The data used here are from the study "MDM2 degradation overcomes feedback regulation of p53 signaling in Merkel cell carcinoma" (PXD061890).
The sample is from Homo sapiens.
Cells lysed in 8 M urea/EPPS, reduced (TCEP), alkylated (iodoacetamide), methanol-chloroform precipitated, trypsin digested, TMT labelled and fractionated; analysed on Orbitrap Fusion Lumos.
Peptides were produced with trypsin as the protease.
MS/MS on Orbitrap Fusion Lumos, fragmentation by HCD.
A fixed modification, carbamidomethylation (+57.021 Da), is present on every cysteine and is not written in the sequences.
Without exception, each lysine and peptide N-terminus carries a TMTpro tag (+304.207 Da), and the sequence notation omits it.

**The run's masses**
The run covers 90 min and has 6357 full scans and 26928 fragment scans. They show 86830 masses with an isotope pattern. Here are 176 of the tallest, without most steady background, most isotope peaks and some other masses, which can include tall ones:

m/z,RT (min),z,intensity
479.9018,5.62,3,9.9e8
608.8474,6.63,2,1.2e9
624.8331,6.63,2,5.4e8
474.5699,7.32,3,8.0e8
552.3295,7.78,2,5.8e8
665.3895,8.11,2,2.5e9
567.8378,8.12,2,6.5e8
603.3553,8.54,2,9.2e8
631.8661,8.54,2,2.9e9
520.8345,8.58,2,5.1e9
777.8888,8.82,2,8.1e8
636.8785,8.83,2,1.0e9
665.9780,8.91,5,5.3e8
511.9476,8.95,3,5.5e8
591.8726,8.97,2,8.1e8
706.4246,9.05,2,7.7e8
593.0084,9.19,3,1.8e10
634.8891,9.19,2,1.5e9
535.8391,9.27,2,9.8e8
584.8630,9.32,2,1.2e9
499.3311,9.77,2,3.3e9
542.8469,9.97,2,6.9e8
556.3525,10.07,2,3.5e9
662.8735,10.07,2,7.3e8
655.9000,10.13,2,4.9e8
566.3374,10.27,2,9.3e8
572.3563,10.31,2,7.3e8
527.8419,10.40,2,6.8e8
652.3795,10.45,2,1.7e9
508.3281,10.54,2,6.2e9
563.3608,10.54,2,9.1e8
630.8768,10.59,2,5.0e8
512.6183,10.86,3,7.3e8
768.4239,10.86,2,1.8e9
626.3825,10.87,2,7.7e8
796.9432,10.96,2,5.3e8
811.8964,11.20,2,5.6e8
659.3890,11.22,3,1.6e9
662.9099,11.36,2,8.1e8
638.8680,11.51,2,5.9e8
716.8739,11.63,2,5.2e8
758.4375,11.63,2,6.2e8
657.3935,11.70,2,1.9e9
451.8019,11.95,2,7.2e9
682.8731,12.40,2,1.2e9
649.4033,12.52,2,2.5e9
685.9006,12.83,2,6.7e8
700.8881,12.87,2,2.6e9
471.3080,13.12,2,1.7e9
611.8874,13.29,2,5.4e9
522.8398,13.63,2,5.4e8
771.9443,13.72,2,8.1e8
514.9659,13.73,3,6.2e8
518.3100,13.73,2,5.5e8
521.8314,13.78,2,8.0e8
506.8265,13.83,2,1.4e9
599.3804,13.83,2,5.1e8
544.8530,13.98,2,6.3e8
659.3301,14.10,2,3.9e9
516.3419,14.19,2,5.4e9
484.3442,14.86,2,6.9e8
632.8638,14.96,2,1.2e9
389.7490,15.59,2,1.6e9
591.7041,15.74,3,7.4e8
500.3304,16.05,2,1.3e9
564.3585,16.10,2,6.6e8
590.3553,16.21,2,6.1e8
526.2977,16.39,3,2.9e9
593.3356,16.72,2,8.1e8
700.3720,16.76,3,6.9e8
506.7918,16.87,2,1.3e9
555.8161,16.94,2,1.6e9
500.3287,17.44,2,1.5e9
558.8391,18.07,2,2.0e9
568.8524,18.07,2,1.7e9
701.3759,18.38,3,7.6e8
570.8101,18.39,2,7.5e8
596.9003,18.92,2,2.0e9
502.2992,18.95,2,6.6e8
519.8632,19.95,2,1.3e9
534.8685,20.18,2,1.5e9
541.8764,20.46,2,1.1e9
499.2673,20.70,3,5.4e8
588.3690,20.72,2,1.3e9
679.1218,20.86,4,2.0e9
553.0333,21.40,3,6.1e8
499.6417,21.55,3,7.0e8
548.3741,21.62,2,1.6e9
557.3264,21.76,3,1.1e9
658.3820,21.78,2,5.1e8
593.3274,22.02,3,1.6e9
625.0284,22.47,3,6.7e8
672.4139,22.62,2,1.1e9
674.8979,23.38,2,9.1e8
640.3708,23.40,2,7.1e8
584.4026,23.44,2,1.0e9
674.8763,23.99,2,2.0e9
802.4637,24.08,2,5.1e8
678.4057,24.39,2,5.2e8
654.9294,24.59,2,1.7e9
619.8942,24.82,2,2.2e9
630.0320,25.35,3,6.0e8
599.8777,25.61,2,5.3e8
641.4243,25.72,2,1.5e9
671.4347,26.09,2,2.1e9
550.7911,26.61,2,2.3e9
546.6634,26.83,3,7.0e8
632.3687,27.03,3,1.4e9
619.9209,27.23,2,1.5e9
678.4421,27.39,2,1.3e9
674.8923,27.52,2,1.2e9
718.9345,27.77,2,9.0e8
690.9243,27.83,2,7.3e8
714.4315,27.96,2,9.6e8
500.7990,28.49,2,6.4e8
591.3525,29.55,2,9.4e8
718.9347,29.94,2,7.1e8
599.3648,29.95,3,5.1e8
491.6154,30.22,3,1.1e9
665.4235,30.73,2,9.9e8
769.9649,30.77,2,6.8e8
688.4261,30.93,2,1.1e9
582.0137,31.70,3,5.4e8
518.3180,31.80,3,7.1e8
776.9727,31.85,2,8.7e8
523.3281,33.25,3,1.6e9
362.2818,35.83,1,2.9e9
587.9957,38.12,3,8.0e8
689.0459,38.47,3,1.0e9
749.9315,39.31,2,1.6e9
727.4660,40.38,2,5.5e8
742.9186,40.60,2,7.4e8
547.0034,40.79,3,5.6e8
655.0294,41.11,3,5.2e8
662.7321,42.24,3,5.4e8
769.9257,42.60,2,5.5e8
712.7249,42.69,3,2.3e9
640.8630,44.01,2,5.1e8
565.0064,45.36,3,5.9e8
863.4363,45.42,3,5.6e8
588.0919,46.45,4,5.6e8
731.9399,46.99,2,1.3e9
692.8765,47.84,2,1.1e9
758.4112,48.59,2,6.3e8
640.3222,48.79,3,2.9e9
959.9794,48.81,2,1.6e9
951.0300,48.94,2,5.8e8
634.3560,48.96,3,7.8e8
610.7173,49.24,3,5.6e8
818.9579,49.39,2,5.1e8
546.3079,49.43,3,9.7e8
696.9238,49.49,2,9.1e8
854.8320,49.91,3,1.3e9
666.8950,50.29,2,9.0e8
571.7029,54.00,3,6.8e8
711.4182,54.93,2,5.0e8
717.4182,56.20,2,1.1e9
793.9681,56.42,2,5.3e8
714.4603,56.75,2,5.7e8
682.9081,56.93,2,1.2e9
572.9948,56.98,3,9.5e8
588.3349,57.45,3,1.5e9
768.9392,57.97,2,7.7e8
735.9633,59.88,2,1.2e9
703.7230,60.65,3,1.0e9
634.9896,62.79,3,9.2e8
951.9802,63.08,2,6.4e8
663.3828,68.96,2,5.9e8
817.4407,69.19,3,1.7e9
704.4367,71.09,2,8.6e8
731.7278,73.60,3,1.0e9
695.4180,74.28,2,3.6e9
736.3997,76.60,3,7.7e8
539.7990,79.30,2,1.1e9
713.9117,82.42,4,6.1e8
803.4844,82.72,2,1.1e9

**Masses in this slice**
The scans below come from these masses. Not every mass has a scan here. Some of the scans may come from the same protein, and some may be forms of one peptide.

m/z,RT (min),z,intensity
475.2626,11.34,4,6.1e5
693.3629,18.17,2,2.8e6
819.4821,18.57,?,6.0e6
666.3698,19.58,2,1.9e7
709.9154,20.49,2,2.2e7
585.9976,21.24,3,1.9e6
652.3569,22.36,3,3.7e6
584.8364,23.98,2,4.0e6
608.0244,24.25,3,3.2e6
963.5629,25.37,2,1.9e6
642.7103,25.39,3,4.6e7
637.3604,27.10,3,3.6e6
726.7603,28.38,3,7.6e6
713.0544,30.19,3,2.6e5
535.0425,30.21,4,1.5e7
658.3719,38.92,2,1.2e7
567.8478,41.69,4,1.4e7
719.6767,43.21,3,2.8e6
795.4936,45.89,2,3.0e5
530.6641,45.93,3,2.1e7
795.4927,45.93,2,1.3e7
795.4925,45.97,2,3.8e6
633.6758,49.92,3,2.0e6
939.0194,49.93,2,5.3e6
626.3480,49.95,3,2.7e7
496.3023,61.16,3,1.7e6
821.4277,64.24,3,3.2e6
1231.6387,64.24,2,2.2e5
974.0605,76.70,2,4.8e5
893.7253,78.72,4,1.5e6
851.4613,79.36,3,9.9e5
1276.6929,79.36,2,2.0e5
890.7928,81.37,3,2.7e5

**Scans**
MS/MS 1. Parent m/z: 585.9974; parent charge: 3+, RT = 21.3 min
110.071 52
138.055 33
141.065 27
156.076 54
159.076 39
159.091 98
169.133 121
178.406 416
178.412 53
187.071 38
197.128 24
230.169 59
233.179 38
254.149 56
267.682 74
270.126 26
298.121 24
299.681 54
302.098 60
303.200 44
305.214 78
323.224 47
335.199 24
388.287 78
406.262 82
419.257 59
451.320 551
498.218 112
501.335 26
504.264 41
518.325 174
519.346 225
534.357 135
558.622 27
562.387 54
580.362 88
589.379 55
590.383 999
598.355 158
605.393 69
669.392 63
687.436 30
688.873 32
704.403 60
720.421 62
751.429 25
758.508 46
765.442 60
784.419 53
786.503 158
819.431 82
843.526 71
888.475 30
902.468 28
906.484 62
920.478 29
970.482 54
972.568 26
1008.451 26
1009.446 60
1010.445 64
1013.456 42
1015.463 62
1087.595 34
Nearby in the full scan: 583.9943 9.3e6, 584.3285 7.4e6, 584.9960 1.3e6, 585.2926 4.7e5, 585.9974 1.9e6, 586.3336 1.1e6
Likeliest peptide: TLAPVGEDAM[Oxidation]K
Reliability: confident, 99%
Other possibilities: none in contention
From: Symplekin (SYMPK, Q92797)
Ion assignments: int. GE-CO 159.076 | int. PV-CO 169.133 | int. GE 187.071 | int. PV 197.128 | int. PVG 254.149 | y_2-CH4SO++ 267.682 | y_2++ 299.681 | int. GED 302.098 | y_3-CH4SO++ 303.200 | cleaved tag 305.214 | y_3++ 335.199 | b_1 406.262 | y_1 451.320 | int. PVGED 498.218 | b_2-H2O 501.335 | b_2 519.346 | y_2-CH4SO 534.357 | a_3 562.387 | b_3 590.383 | y_2 598.355 | y_3-CH4SO 605.393 | y_3 669.392 | b_4 687.436 | y_4-CH4SO 720.421 | a_5 758.508 | y_4 784.419 | b_5 786.503 | b_6 843.526 | y_6-CH4SO 906.484 | y_6 970.482 | b_7 972.568 | b_8 1087.595

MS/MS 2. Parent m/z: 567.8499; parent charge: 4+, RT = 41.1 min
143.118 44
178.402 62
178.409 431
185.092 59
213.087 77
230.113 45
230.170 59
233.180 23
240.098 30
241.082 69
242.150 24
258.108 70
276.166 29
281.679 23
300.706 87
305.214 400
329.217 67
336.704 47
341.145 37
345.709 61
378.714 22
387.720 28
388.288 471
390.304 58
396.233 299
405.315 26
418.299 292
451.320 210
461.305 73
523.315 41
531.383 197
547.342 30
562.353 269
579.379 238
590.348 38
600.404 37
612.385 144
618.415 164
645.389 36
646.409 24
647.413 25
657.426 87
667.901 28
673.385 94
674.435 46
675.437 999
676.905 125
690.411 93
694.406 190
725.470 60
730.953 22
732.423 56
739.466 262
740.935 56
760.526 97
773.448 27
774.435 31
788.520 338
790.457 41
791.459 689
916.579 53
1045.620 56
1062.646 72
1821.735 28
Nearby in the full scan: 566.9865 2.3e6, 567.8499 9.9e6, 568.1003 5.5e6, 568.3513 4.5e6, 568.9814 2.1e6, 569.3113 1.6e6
Likeliest peptide: LLSGLQEKPDQK
Reliability: confident, 99%
Other possibilities: none in contention
From: Symplekin (SYMPK, Q92797)
Ion assignments: int. PD-CO 185.092 | int. PD 213.087 | int. QE-CO 230.113 | int. QE-H2O 240.098 | int. LQ 242.150 | int. QE 258.108 | y_2-NH3++ 281.679 | cleaved tag 305.214 | int. PDQ 341.145 | y_4-NH3++ 387.720 | a_1 390.304 | y_4++ 396.233 | b_1 418.299 | y_1 451.320 | b_2 531.383 | y_2-NH3 562.353 | y_2 579.379 | b_3-H2O 600.404 | y_5++ 612.385 | b_3 618.415 | int. KPD 645.389 | b_4-H2O 657.426 | y_6-H2O++ 667.901 | b_4 675.437 | y_6++ 676.905 | int. QEK 690.411 | y_3 694.406 | b_8-NH3++ 730.953 | y_7-NH3++ 732.423 | b_8++ 739.466 | y_7++ 740.935 | a_5 760.526 | y_4-H2O 773.448 | y_4-NH3 774.435 | b_5 788.520 | y_4 791.459 | b_6 916.579 | b_7 1045.620

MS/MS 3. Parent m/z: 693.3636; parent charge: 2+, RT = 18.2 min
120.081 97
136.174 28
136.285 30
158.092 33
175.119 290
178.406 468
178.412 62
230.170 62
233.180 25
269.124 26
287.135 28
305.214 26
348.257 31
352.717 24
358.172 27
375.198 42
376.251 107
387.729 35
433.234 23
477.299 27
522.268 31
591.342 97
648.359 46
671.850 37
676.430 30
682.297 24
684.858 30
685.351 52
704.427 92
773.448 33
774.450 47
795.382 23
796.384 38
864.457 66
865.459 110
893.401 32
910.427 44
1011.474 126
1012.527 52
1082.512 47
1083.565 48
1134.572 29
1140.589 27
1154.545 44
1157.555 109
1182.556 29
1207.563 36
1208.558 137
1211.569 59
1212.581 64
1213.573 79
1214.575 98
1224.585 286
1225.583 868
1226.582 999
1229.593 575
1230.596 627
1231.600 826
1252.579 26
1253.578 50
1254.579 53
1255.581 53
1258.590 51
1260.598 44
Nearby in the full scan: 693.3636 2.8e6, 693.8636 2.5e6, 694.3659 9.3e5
Likeliest peptide: ATNLCFAER
Reliability: fairly confident, 90%
Other possibilities: none in contention
From: Symplekin (SYMPK, Q92797)
Ion assignments: imm(F) 120.081 | y_1-NH3 158.092 | y_1 175.119 | y_2-NH3 287.135 | cleaved tag 305.214 | a_1 348.257 | y_3-NH3 358.172 | y_3 375.198 | b_1 376.251 | b_2 477.299 | y_4 522.268 | b_3 591.342 | a_4 676.430 | y_5 682.297 | b_4 704.427 | y_6 795.382 | b_5 864.457

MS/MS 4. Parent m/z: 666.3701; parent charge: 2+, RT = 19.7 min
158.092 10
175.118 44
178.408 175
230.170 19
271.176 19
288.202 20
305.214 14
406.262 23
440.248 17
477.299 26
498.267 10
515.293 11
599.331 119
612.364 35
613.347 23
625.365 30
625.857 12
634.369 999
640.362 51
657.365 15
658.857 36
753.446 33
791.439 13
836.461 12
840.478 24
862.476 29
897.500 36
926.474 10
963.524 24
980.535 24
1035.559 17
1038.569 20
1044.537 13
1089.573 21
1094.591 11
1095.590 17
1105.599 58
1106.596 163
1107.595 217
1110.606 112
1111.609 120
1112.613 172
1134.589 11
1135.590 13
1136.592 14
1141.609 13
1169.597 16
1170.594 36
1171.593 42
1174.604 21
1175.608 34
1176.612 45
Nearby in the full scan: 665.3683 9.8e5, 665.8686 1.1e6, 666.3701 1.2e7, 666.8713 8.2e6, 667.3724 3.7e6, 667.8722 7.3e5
Likeliest peptide: TAYLSGM[Oxidation]LR
Reliability: fairly confident, 90%
Other possibilities: none in contention
From: Signal recognition particle subunit SRP68 (SRP68, Q9UHB9)
Ion assignments: y_1-NH3 158.092 | y_1 175.118 | y_2-NH3 271.176 | y_2 288.202 | cleaved tag 305.214 | b_1 406.262 | b_2 477.299 | y_5-CH4SO 515.293 | a_3 612.364 | precursor-CH4SO++ 634.369 | b_3 640.362 | precursor-H2O++ 657.365 | b_4 753.446 | y_7-CH4SO 791.439 | b_5 840.478 | y_8-CH4SO 862.476 | b_6 897.500 | y_8 926.474 | b_7-CH4SO 980.535 | b_7 1044.537

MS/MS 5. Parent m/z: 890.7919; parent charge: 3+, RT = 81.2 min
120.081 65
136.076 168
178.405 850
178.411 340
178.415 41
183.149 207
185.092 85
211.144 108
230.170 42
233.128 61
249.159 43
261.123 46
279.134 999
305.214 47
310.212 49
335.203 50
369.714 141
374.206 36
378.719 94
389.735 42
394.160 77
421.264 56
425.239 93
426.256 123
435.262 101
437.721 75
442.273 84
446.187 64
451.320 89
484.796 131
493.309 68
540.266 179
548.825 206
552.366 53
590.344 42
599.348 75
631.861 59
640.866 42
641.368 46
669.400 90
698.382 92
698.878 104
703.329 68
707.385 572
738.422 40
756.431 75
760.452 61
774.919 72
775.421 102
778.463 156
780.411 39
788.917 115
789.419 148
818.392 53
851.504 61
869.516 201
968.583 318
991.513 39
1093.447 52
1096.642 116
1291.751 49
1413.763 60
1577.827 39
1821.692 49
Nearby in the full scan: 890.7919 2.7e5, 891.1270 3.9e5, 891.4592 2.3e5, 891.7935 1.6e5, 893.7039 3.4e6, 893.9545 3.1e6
Likeliest peptide: HGGLSLVQTTDYIYPIVDDPY
Reliability: confident, 99%
Other possibilities: none in contention
From: Selenide, water dikinase 1 (SEPHS1, P49903)
Ion assignments: imm(Y) 136.076 | int. PI-CO 183.149 | int. PI 211.144 | y_2-H2O 261.123 | y_2 279.134 | cleaved tag 305.214 | int. PIV 310.212 | b_4++ 335.203 | b_5-H2O++ 369.714 | int. IYP 374.206 | b_5++ 378.719 | y_3 394.160 | int. PIVD 425.239 | b_6-H2O++ 426.256 | b_6++ 435.262 | b_1 442.273 | int. QTTD 446.187 | b_7++ 484.796 | int. PIVDD 540.266 | b_8++ 548.825 | b_9-H2O++ 590.344 | b_9++ 599.348 | b_10-H2O++ 640.866 | b_10-H2O++ M+1 641.368 | b_4 669.400 | b_11-H2O++ 698.382 | b_11-NH3++ 698.878 | y_6-H2O 703.329 | b_11++ 707.385 | b_5-H2O 738.422 | b_5 756.431 | b_12-NH3++ 780.411 | b_12++ 788.917 | b_12++ M+1 789.419 | y_7 818.392 | b_6-H2O 851.504 | b_6 869.516 | b_7 968.583 | b_8 1096.642 | b_11 1413.763

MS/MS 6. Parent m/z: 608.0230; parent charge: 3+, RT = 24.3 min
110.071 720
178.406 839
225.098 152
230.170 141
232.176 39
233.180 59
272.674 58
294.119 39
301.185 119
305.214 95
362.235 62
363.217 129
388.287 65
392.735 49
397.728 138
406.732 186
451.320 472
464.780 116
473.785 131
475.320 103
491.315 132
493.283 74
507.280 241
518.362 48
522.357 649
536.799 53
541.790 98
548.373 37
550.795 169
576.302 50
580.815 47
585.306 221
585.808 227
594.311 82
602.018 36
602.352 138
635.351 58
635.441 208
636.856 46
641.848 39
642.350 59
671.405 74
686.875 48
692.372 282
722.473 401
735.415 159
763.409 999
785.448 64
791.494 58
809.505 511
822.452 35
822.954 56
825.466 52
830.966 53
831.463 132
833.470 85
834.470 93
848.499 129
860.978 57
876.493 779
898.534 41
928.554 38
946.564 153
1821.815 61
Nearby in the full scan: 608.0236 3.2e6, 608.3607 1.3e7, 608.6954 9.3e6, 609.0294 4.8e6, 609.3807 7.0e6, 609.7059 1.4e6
Likeliest peptide: GLCGAIHSSIAK
Reliability: confident, 99%
Other possibilities: none in contention
From: ATP synthase F(1) complex subunit gamma, mitochondrial (ATP5F1C, P36542)
Ion assignments: imm(H) 110.071 | int. HS 225.098 | cleaved tag 305.214 | b_1 362.235 | y_1 451.320 | y_6-H2O++ 464.780 | y_6++ 473.785 | b_2 475.320 | b_7++ 507.280 | y_2 522.357 | b_8-H2O++ 541.790 | b_8++ 550.795 | b_9-H2O++ 585.306 | b_9-H2O++ M+1 585.808 | b_9++ 594.311 | precursor-H2O+++ 602.018 | b_3 635.351 | y_3 635.441 | b_10-H2O++ 641.848 | b_10-H2O++ M+1 642.350 | b_4 692.372 | y_4 722.473 | a_5 735.415 | b_5 763.409 | y_5-H2O 791.494 | y_5 809.505 | a_6 848.499 | b_6 876.493 | y_6-H2O 928.554 | y_6 946.564

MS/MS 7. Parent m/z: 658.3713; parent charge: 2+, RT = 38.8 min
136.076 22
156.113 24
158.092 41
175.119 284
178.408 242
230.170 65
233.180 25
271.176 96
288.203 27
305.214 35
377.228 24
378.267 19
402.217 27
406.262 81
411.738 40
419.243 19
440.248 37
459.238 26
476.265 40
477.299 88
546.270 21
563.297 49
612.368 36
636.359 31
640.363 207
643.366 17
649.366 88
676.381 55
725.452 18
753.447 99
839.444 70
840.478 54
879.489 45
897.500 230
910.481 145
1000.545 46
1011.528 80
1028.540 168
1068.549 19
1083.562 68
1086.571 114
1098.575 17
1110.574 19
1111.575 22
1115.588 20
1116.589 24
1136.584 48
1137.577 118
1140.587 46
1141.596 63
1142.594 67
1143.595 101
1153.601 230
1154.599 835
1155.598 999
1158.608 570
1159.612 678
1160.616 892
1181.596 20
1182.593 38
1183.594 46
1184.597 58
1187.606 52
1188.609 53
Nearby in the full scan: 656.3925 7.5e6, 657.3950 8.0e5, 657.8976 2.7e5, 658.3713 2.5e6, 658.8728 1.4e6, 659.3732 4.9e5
Against scan 4, this peptide measures about 16.00 Da lighter. Shared peaks include that scan's b_1, b_2, b_3, b_4, b_5, b_6, y_1 and y_2. Moved by the same mass: scan 4's b_7 to 1028.540, y_8 to 910.481.
Likeliest peptide: TAYLSGMLR
Reliability: confident, 99%
Other possibilities: none in contention
From: Signal recognition particle subunit SRP68 (SRP68, Q9UHB9)
Ion assignments: imm(Y) 136.076 | y_1-NH3 158.092 | y_1 175.119 | y_2-NH3 271.176 | y_2 288.203 | cleaved tag 305.214 | a_1 378.267 | y_3-NH3 402.217 | b_1 406.262 | y_3 419.243 | y_4-NH3 459.238 | y_4 476.265 | b_2 477.299 | y_5-NH3 546.270 | y_5 563.297 | a_3 612.368 | b_3 640.363 | precursor-H2O++ 649.366 | y_6 676.381 | a_4 725.452 | b_4 753.447 | y_7 839.444 | b_5 840.478 | b_6-H2O 879.489 | b_6 897.500 | y_8 910.481 | a_7 1000.545 | b_7 1028.540

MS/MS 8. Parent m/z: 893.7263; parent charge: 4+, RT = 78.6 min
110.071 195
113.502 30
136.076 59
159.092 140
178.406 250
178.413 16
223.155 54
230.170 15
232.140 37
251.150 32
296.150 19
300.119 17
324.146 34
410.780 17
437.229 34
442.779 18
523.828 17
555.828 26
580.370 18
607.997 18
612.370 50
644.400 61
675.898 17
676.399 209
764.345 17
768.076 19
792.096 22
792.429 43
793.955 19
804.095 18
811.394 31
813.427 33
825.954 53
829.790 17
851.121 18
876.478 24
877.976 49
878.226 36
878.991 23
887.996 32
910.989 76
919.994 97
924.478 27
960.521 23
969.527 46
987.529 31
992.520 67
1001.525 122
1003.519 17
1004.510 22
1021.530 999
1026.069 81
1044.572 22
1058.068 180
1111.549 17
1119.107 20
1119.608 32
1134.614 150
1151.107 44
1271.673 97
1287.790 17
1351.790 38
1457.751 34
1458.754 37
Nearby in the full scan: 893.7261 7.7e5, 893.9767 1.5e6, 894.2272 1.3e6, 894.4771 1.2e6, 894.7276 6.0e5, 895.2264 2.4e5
Likeliest peptide: M[Oxidation]KPEIQPSDTSYLWHIPLSYVTEGR
Reliability: confident, 99%
Other possibilities: none in contention
From: Leucyl-cystinyl aminopeptidase (LNPEP, Q9UIQ6)
Ion assignments: imm(H) 110.071 | imm(Y) 136.076 | imm(W) 159.092 | int. HI-CO 223.155 | y_2 232.140 | int. HI 251.150 | int. WH-CO 296.150 | int. PSD 300.119 | int. WH 324.146 | int. LWH 437.229 | b_2++ 442.779 | b_4++ 555.828 | b_5++ 612.370 | b_6++ 676.399 | y_7 811.394 | b_15+++ 813.427 | b_9++ 825.954 | b_16+++ 851.121 | b_10++ 876.478 | b_11-H2O++ 910.989 | b_11++ 919.994 | y_8 924.478 | b_12-H2O++ 992.520 | b_12++ 1001.525 | y_9-H2O 1003.519 | y_9-NH3 1004.510 | y_9 1021.530 | b_13++ 1058.068 | y_10 1134.614 | b_14++ 1151.107 | y_11 1271.673 | b_6-CH4SO 1287.790 | b_6 1351.790 | y_12 1457.751 | y_12 M+1 1458.754

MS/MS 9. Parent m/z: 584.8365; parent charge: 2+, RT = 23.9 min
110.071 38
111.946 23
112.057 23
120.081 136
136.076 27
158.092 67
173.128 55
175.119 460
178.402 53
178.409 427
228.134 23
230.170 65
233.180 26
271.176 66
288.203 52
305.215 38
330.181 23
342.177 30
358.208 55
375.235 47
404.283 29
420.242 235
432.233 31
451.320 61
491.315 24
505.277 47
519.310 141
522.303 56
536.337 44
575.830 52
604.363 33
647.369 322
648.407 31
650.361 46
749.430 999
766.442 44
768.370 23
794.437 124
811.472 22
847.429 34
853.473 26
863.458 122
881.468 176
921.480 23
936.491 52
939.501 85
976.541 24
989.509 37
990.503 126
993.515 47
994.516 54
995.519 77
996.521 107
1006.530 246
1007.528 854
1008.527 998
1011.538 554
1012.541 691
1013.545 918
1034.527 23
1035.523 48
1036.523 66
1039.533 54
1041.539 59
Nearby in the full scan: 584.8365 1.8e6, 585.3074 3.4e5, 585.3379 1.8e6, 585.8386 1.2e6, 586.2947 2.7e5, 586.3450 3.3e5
Likeliest peptide: DVQFSIR
Reliability: confident, 99%
Other possibilities: none in contention
From: GATOR2 complex protein WDR24 (WDR24, Q96S15)
Ion assignments: imm(F) 120.081 | y_1-NH3 158.092 | y_1 175.119 | y_2-NH3 271.176 | y_2 288.203 | cleaved tag 305.215 | y_3-NH3 358.208 | y_3 375.235 | b_1 420.242 | a_2 491.315 | y_4-NH3 505.277 | b_2 519.310 | y_4 522.303 | precursor-H2O++ 575.830 | b_3 647.369 | y_5 650.361 | y_6 749.430 | a_4 766.442 | b_4 794.437 | a_5 853.473 | b_5-H2O 863.458 | b_5 881.468 | b_6-H2O 976.541

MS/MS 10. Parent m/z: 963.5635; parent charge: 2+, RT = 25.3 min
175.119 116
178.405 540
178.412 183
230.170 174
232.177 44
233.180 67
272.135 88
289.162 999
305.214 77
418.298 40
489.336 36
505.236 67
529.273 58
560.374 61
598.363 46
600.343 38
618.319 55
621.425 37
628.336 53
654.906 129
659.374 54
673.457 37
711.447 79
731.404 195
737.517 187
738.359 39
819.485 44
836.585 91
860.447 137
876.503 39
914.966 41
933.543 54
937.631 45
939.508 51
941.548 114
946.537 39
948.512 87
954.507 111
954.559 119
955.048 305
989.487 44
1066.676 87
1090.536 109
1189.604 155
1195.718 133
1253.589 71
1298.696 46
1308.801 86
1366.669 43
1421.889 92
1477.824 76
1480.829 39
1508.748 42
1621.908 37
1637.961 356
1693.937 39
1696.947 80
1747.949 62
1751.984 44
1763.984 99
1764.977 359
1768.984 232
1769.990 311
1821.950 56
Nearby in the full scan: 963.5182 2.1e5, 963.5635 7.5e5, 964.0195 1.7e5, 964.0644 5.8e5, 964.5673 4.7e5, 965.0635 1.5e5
Likeliest peptide: KVTEELLTDNR
Reliability: confident, 99%
Other possibilities: none in contention
From: Signal recognition particle subunit SRP68 (SRP68, Q9UHB9)
Ion assignments: y_1 175.119 | y_2-NH3 272.135 | y_2 289.162 | cleaved tag 305.214 | y_4 505.236 | b_5++ 598.363 | y_5 618.319 | b_6++ 654.906 | b_7++ 711.447 | y_6 731.404 | b_1 737.517 | b_9++ 819.485 | b_2 836.585 | y_7 860.447 | b_10++ 876.503 | b_3 937.631 | precursor-H2O++ 954.559 | precursor-NH3++ 955.048 | y_8 989.487 | b_4 1066.676 | y_9 1090.536 | y_10 1189.604 | b_5 1195.718 | b_6 1308.801 | b_7 1421.889 | b_9 1637.961

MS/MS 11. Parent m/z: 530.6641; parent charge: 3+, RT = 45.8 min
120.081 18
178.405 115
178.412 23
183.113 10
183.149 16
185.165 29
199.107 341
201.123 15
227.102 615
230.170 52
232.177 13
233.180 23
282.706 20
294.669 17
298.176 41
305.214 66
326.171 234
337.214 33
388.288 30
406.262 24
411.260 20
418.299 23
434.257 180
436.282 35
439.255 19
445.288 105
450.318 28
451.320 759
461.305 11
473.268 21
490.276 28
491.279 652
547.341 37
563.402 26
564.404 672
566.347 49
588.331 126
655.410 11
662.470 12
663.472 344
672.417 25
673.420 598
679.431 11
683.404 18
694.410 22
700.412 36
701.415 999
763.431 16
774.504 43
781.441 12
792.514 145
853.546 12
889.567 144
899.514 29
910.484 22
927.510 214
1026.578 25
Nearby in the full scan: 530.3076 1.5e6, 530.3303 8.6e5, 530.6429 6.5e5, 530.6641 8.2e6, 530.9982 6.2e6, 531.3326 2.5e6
Likeliest peptide: EGPIPEVLK
Reliability: confident, 99%
Other possibilities: none in contention
From: Cathepsin D (CTSD, P07339)
Ion assignments: int. PE-CO 199.107 | int. PE 227.102 | y_2++ 282.706 | cleaved tag 305.214 | int. PEV 326.171 | a_1 406.262 | b_1 434.257 | y_5-H2O++ 436.282 | int. IPEV 439.255 | y_5++ 445.288 | y_1 451.320 | b_2-H2O 473.268 | b_2 491.279 | y_2 564.404 | b_3 588.331 | y_3 663.472 | a_4 673.420 | b_4-H2O 683.404 | b_4 701.415 | y_4-H2O 774.504 | y_4 792.514 | y_5 889.567 | a_6 899.514 | b_6 927.510 | b_7 1026.578

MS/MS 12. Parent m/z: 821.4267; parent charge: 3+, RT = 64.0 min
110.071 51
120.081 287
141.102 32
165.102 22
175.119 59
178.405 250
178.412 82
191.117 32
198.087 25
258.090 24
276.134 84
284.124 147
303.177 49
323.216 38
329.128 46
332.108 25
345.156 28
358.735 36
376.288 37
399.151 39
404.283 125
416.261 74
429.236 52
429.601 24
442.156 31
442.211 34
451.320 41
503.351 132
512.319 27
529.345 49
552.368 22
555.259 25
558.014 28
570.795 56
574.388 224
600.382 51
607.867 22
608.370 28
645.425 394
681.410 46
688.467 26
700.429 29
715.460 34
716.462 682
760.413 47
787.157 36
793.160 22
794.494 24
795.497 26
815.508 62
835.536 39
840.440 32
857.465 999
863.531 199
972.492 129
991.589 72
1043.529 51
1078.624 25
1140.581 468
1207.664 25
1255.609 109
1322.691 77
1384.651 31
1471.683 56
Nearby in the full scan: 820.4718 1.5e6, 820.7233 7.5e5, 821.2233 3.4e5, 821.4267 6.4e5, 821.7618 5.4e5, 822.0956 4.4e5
Likeliest peptide: VVAAAFQSEDPADPCALLQR
Reliability: confident, 99%
Other possibilities: none in contention
From: ATP-dependent RNA helicase DDX51 (DDX51, Q8N8A6)
Ion assignments: imm(F) 120.081 | y_1 175.119 | int. PC 258.090 | int. FQ 276.134 | int. DPA 284.124 | y_2 303.177 | int. PCA 329.128 | int. SED 332.108 | int. CAL 345.156 | a_1 376.288 | int. DPAD 399.151 | b_1 404.283 | y_3 416.261 | y_7++ 429.236 | int. PCAL 442.211 | b_2 503.351 | y_4-NH3 512.319 | y_4 529.345 | y_10++ 570.795 | b_3 574.388 | y_5 600.382 | b_4 645.425 | a_5 688.467 | b_5 716.462 | y_6 760.413 | a_6 835.536 | y_7-NH3 840.440 | y_7 857.465 | b_6 863.531 | y_8 972.492 | b_7 991.589 | y_9 1043.529 | b_8 1078.624 | y_10 1140.581 | b_9 1207.664 | y_11 1255.609 | b_10 1322.691 | y_12 1384.651 | y_13 1471.683

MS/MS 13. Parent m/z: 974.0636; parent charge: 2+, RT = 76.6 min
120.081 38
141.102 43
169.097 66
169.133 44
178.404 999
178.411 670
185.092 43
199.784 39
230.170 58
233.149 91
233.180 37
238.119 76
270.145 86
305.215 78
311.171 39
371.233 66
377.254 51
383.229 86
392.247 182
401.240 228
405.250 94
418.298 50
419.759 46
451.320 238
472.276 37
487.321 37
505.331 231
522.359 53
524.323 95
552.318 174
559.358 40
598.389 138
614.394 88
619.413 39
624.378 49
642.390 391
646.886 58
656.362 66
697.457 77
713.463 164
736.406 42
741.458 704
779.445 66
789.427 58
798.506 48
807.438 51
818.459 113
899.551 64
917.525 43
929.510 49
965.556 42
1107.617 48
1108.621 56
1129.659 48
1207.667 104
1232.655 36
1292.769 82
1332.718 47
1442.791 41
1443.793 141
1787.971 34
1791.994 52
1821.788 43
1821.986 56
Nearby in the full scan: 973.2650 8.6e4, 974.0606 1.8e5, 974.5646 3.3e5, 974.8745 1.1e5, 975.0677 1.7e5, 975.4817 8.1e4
Likeliest peptide: SLPTDVMTTVFK
Reliability: confident, 99%
Other possibilities: none in contention
From: Leucyl-cystinyl aminopeptidase (LNPEP, Q9UIQ6)
Ion assignments: imm(F) 120.081 | cleaved tag 305.215 | b_1 392.247 | y_1 451.320 | b_2-H2O 487.321 | b_2 505.331 | y_2 598.389 | y_3 697.457 | y_4 798.506 | b_5 818.459 | y_5 899.551 | b_6 917.525 | precursor-NH3++ 965.556 | y_7 1129.659 | b_9-H2O 1232.655 | y_10 1442.791

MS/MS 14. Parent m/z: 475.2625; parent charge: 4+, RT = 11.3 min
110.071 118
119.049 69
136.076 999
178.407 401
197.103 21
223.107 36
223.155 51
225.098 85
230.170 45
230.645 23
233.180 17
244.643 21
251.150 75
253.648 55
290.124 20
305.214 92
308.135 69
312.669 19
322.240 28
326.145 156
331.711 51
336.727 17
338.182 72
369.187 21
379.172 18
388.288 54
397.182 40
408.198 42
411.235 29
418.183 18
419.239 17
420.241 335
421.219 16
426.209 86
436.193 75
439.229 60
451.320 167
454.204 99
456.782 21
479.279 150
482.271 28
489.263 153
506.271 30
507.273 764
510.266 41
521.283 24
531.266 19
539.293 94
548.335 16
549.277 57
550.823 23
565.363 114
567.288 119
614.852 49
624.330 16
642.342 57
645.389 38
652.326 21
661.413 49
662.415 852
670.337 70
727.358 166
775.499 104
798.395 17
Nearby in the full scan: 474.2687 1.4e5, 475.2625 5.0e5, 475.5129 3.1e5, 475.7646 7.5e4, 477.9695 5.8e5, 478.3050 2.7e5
Likeliest peptide: DSYGATSHLPNK
Reliability: confident, 99%
Other possibilities: none in contention
From: PHD finger protein 19 (PHF19, Q5T6S3)
Ion assignments: imm(H) 110.071 | imm(Y) 136.076 | int. SH-CO 197.103 | int. HL-CO 223.155 | int. SH 225.098 | int. HL 251.150 | cleaved tag 305.214 | int. TSH-H2O 308.135 | int. TSH 326.145 | y_3++ 331.711 | int. SHL 338.182 | int. ATSH 397.182 | b_1 420.241 | int. TSHL 439.229 | y_1 451.320 | y_5++ 456.782 | a_2 479.279 | b_2-H2O 489.263 | b_2 507.273 | y_2-NH3 548.335 | y_7++ 550.823 | y_2 565.363 | y_9++ 614.852 | a_3 642.342 | y_3-NH3 645.389 | b_3-H2O 652.326 | y_3 662.415 | b_3 670.337 | b_4 727.358 | y_4 775.499 | b_5 798.395

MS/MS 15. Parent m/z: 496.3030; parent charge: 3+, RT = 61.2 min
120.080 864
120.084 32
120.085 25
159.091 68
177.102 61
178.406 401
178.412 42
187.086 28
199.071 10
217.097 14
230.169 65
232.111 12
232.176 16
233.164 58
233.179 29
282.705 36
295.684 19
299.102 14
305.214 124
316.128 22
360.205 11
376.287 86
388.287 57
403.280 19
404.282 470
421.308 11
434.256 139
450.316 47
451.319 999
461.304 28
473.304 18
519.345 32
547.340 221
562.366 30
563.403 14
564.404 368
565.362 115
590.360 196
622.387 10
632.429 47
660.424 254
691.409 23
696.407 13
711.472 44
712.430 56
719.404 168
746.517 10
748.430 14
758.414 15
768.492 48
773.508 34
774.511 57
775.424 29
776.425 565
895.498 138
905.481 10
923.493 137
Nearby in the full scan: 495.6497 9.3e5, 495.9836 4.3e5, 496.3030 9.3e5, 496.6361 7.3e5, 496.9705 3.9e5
Likeliest peptide: VWEGFIK
Reliability: confident, 99%
Other possibilities: none in contention
From: Symplekin (SYMPK, Q92797)
Ion assignments: imm(F) 120.080 | imm(W) 159.091 | y_2++ 282.705 | cleaved tag 305.214 | int. WE 316.128 | a_1 376.287 | b_1 404.282 | y_1 451.319 | a_2 562.366 | y_2 564.404 | b_2 590.360 | a_3 691.409 | y_3 711.472 | b_3 719.404 | a_4 748.430 | b_4-H2O 758.414 | y_4 768.492 | b_4 776.425 | a_5 895.498 | b_5-H2O 905.481 | b_5 923.493

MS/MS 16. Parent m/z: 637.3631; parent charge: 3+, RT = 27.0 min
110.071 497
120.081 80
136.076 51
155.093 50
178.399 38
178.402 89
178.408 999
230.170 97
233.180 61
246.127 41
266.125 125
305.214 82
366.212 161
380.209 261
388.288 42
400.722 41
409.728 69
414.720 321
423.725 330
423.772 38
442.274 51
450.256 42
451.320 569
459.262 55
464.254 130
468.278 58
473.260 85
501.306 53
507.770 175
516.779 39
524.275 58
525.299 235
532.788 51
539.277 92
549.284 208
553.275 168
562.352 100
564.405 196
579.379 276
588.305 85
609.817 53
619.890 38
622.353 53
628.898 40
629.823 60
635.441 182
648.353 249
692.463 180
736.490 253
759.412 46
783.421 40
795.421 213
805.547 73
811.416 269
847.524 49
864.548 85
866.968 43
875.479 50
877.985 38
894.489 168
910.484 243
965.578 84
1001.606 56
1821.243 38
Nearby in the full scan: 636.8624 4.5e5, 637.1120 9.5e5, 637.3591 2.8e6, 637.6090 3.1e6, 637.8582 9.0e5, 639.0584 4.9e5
Likeliest peptide: YGPHSVCLIQK
Reliability: confident, 99%
Other possibilities: none in contention
From: Leishmanolysin-like peptidase (LMLN, Q96KR4)
Ion assignments: imm(H) 110.071 | imm(Y) 136.076 | cleaved tag 305.214 | b_4++ 380.209 | b_5-H2O++ 414.720 | b_5++ 423.725 | y_1 451.320 | b_6-H2O++ 464.254 | b_1 468.278 | b_6++ 473.260 | b_2 525.299 | b_7++ 553.275 | y_2-NH3 562.352 | y_2 579.379 | b_8++ 609.817 | b_3 622.353 | y_3 692.463 | b_4 759.412 | y_4 805.547 | y_5 965.578

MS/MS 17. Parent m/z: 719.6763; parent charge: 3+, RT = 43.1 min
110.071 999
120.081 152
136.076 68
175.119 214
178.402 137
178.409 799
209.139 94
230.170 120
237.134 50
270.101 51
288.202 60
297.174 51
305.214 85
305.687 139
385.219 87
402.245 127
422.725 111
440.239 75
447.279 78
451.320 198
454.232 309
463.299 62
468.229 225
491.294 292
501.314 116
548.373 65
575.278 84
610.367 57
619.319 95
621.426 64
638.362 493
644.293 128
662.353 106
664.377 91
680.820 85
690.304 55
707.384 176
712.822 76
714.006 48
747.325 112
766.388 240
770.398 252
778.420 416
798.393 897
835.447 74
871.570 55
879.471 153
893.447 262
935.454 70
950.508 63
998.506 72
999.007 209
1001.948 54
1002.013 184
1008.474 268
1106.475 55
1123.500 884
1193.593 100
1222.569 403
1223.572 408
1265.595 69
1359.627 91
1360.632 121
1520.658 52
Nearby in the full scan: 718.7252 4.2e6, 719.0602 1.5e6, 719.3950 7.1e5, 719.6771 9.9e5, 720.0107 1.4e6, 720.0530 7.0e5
Likeliest peptide: WFCHVDDDNYVNLR
Reliability: confident, 99%
Other possibilities: none in contention
From: Beta-1,3-N-acetylglucosaminyltransferase lunatic fringe (LFNG, Q8NES3)
Ion assignments: imm(H) 110.071 | imm(F) 120.081 | imm(Y) 136.076 | y_1 175.119 | int. HV-CO 209.139 | int. HV 237.134 | y_2 288.202 | cleaved tag 305.214 | y_3-NH3 385.219 | y_3 402.245 | a_1 463.299 | b_4++ 468.229 | b_1 491.294 | y_4 501.314 | b_6++ 575.278 | a_2 610.367 | b_2 638.362 | y_5 664.377 | b_8++ 690.304 | precursor-NH3+++ 714.006 | b_9++ 747.325 | a_3 770.398 | y_6 778.420 | b_3 798.393 | y_7 893.447 | b_4 935.454 | y_8 1008.474 | y_9-NH3 1106.475 | y_9 1123.500 | y_10 1222.569 | y_10 M+1 1223.572 | y_11 1359.627 | y_11 M+1 1360.632

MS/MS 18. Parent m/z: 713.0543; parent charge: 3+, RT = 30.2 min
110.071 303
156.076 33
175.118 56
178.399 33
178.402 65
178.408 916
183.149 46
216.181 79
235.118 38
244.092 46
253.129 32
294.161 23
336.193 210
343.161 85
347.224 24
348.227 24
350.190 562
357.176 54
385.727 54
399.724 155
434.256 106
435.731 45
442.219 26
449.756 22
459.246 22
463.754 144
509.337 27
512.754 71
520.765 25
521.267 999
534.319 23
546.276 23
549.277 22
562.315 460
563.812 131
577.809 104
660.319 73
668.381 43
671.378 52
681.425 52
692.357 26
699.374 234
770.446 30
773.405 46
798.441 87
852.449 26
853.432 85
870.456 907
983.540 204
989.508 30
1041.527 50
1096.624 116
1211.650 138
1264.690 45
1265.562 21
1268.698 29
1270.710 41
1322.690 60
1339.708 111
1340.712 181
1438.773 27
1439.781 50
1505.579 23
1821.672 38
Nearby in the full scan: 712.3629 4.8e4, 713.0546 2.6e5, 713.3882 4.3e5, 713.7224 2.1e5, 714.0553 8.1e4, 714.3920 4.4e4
Likeliest peptide: EQHVQDIIPINSHFR
Reliability: confident, 99%
Other possibilities: none in contention
From: Inositol polyphosphate 5-phosphatase OCRL (OCRL, Q01968)
Ion assignments: imm(H) 110.071 | y_1 175.118 | int. QD 244.092 | int. VQD 343.161 | b_3++ 350.190 | int. QDI 357.176 | b_4++ 399.724 | b_1 434.256 | y_7++ 435.731 | y_3-NH3 442.219 | y_3 459.246 | b_5++ 463.754 | b_6-NH3++ 512.754 | b_6++ 521.267 | a_2 534.319 | y_4 546.276 | int. PINSH 549.277 | b_2 562.315 | b_7++ 577.809 | y_5 660.319 | a_3 671.378 | b_3 699.374 | a_4 770.446 | y_6 773.405 | b_4 798.441 | y_14++ 852.449 | y_7-NH3 853.432 | y_7 870.456 | y_8 983.540 | b_6 1041.527 | y_9 1096.624 | y_10 1211.650 | y_11-NH3 1322.690 | y_11 1339.708 | y_11 M+1 1340.712 | y_12 1438.773

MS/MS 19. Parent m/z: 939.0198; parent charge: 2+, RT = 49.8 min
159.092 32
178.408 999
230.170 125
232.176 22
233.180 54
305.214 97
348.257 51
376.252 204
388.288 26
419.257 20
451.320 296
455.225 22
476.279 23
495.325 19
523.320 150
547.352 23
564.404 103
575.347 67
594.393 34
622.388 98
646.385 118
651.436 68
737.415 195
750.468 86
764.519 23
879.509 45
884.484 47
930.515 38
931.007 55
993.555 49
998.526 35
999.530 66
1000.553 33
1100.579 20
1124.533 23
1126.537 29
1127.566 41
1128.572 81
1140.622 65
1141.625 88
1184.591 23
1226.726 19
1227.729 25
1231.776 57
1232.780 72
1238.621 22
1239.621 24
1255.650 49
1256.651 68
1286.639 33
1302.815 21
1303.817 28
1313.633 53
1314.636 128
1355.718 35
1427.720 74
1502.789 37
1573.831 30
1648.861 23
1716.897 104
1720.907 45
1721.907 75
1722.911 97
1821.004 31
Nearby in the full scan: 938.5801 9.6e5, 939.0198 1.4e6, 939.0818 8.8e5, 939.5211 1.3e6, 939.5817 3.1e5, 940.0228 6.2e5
Likeliest peptide: AFVDFNEGEIK
Reliability: confident, 99%
Other possibilities: none in contention
From: Inositol polyphosphate 5-phosphatase OCRL (OCRL, Q01968)
Ion assignments: cleaved tag 305.214 | a_1 348.257 | b_1 376.252 | y_1 451.320 | a_2 495.325 | b_2 523.320 | y_2 564.404 | a_3 594.393 | b_3 622.388 | b_4 737.415 | y_4 750.468 | y_5 879.509 | b_5 884.484 | y_6 993.555 | b_6 998.526 | b_7 1127.566 | y_7 1140.622 | y_7 M+1 1141.625 | b_8 1184.591 | y_8-NH3 1238.621 | y_8-NH3 M+1 1239.621 | y_8 1255.650 | y_8 M+1 1256.651 | b_9 1313.633
Apparently also in the isolation window: NGVAPGAQILSIK, charge 2, m/z 938.58; its peaks: b_2 476.279 | b_3 575.347 | b_4 646.385 | y_3 651.436 | y_4 764.519

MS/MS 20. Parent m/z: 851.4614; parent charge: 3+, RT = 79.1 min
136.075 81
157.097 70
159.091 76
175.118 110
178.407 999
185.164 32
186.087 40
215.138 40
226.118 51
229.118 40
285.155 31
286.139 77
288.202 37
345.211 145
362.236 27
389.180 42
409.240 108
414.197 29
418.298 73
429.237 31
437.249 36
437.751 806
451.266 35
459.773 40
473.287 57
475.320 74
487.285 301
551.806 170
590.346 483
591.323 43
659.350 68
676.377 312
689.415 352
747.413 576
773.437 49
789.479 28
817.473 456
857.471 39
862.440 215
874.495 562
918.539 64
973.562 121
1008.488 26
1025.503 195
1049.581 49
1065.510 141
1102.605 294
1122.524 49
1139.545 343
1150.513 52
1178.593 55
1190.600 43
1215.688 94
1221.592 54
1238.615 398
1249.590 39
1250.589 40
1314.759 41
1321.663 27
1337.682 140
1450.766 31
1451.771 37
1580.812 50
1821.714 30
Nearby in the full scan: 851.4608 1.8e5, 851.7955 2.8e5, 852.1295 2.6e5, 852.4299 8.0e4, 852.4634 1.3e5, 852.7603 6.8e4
Likeliest peptide: GIDVQGVELVVNYDAPQYLR
Reliability: confident, 99%
Other possibilities: none in contention
From: ATP-dependent RNA helicase DDX51 (DDX51, Q8N8A6)
Ion assignments: imm(Y) 136.075 | int. GV 157.097 | y_1 175.118 | int. QG 186.087 | int. PQ 226.118 | int. ID 229.118 | int. VQG 285.155 | int. GVE 286.139 | y_2 288.202 | b_1 362.236 | int. PQY 389.180 | int. QGVE 414.197 | y_3 451.266 | b_2 475.320 | b_3 590.346 | y_5-NH3 659.350 | y_5 676.377 | b_4 689.415 | y_6 747.413 | a_5 789.479 | b_5 817.473 | b_6-NH3 857.471 | y_7 862.440 | b_6 874.495 | b_7 973.562 | y_8 1025.503 | b_8 1102.605 | y_9-NH3 1122.524 | y_9 1139.545 | b_9 1215.688 | y_10-NH3 1221.592 | y_10 1238.615 | b_10 1314.759 | y_11 1337.682 | y_12 1450.766 | y_12 M+1 1451.771

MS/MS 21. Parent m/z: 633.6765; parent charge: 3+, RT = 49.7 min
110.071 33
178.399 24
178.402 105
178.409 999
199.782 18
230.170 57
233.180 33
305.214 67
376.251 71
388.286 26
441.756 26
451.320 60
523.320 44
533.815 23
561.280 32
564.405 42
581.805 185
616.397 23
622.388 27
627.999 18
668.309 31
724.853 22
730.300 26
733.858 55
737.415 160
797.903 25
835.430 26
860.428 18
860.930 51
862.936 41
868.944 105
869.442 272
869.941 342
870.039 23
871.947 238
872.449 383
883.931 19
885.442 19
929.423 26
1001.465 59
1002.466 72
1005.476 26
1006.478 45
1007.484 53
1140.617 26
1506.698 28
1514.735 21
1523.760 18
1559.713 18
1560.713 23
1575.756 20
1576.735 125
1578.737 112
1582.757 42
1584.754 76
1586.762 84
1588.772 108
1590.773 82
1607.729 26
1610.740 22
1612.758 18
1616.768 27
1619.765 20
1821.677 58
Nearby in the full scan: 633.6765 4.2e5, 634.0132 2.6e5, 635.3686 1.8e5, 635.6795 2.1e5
Likeliest peptide: AFVDFNEGEIK + a sodium ion in place of a proton (+21.982 Da) (site open)
Reliability: tentative, 40%
Other possibilities: none in contention
From: Inositol polyphosphate 5-phosphatase OCRL (OCRL, Q01968), if the peptide is right
Ion assignments: cleaved tag 305.214 | b_1 376.251 | y_1 451.320 | b_2 523.320 | y_2 564.405 | y_7++ 581.805 | b_3 622.388 | precursor-NH3+++ 627.999 | b_4 737.415 | y_10 1523.760

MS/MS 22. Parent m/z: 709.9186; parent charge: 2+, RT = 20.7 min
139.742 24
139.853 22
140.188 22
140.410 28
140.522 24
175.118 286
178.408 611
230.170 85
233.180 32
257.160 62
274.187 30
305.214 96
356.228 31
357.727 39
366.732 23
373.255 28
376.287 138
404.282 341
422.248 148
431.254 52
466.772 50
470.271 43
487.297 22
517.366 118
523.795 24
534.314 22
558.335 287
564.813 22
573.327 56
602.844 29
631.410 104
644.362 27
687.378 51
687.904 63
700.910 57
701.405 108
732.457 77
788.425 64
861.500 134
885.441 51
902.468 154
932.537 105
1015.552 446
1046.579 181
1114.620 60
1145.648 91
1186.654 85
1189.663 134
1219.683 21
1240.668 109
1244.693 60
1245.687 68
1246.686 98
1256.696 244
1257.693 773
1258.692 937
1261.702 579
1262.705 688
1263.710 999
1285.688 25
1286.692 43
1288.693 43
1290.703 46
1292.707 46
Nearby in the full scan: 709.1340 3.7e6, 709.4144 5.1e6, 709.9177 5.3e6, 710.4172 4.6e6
Likeliest peptide: VLNTEANVVR
Reliability: confident, 99%
Other possibilities: none in contention
From: Sulfhydryl oxidase 1 (QSOX1, O00391)
Ion assignments: y_1 175.118 | y_2-NH3 257.160 | y_2 274.187 | cleaved tag 305.214 | y_3-NH3 356.228 | y_3 373.255 | a_1 376.287 | b_1 404.282 | y_4-NH3 470.271 | y_4 487.297 | b_2 517.366 | y_5 558.335 | b_3 631.410 | y_6 687.378 | precursor-H2O++ 700.910 | precursor-NH3++ 701.405 | b_4 732.457 | y_7 788.425 | b_5 861.500 | y_8-NH3 885.441 | y_8 902.468 | b_6 932.537 | y_9 1015.552 | b_7 1046.579 | b_8 1145.648

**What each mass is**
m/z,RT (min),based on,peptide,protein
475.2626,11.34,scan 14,DSYGATSHLPNK,PHF19
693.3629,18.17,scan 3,ATNLCFAER,SYMPK
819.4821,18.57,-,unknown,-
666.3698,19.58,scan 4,TAYLSGM[Oxidation]LR,SRP68
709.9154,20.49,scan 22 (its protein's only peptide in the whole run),VLNTEANVVR,QSOX1 (rests on one peptide)
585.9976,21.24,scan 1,TLAPVGEDAM[Oxidation]K,SYMPK
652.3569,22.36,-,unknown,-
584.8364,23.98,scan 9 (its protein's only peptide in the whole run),DVQFSIR,WDR24 (rests on one peptide)
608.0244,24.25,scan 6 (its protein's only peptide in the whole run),GLCGAIHSSIAK,ATP5F1C (rests on one peptide)
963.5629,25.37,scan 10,KVTEELLTDNR,SRP68
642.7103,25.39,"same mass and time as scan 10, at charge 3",KVTEELLTDNR,SRP68
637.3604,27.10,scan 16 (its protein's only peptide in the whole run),YGPHSVCLIQK,LMLN (rests on one peptide)
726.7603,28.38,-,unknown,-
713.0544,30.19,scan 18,EQHVQDIIPINSHFR,OCRL
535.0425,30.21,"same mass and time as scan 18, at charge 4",EQHVQDIIPINSHFR,OCRL
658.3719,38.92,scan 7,TAYLSGMLR,SRP68
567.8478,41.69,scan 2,LLSGLQEKPDQK,SYMPK
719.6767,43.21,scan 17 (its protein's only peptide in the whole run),WFCHVDDDNYVNLR,LFNG (rests on one peptide)
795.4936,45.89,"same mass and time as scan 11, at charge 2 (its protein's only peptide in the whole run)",EGPIPEVLK,CTSD (rests on one peptide)
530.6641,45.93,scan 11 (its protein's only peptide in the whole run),EGPIPEVLK,CTSD (rests on one peptide)
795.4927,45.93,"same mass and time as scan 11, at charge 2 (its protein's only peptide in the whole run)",EGPIPEVLK,CTSD (rests on one peptide)
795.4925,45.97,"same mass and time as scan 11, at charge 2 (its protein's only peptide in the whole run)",EGPIPEVLK,CTSD (rests on one peptide)
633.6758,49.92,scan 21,"AFVDFNEGEIK, carrying a sodium ion in place of a proton (+21.982 Da) at an undetermined site (only a guess)","OCRL, if the peptide is right"
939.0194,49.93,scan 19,AFVDFNEGEIK,OCRL
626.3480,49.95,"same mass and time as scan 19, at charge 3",AFVDFNEGEIK,OCRL
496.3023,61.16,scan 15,VWEGFIK,SYMPK
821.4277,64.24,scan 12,VVAAAFQSEDPADPCALLQR,DDX51
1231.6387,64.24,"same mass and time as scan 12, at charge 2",VVAAAFQSEDPADPCALLQR,DDX51
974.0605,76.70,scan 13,SLPTDVMTTVFK,LNPEP
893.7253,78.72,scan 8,M[Oxidation]KPEIQPSDTSYLWHIPLSYVTEGR,LNPEP
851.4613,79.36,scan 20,GIDVQGVELVVNYDAPQYLR,DDX51
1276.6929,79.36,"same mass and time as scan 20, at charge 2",GIDVQGVELVVNYDAPQYLR,DDX51
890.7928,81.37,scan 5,HGGLSLVQTTDYIYPIVDDPY,SEPHS1

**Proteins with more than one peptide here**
- Scans 1, 2, 3 and 15: 4 peptides of Symplekin (SYMPK, Q92797). These scans cover residues 649-660, 965-973, 1034-1040 and 1246-1256 of its 1274 residues.
- Scans 4, 7 and 10: 2 peptides of Signal recognition particle subunit SRP68 (SRP68, Q9UHB9). These scans cover residues 112-122 and 190-198 of its 627 residues.
- Scans 8 and 13: 2 peptides of Leucyl-cystinyl aminopeptidase (LNPEP, Q9UIQ6). These scans cover residues 639-663 and 854-865 of its 1025 residues.
- Scans 12 and 20: 2 peptides of ATP-dependent RNA helicase DDX51 (DDX51, Q8N8A6). These scans cover residues 388-407 and 568-587 of its 666 residues.
- Scans 18 and 19: 2 peptides of Inositol polyphosphate 5-phosphatase OCRL (OCRL, Q01968). These scans cover residues 49-63 and 462-472 of its 901 residues. Scan 21 may belong here too.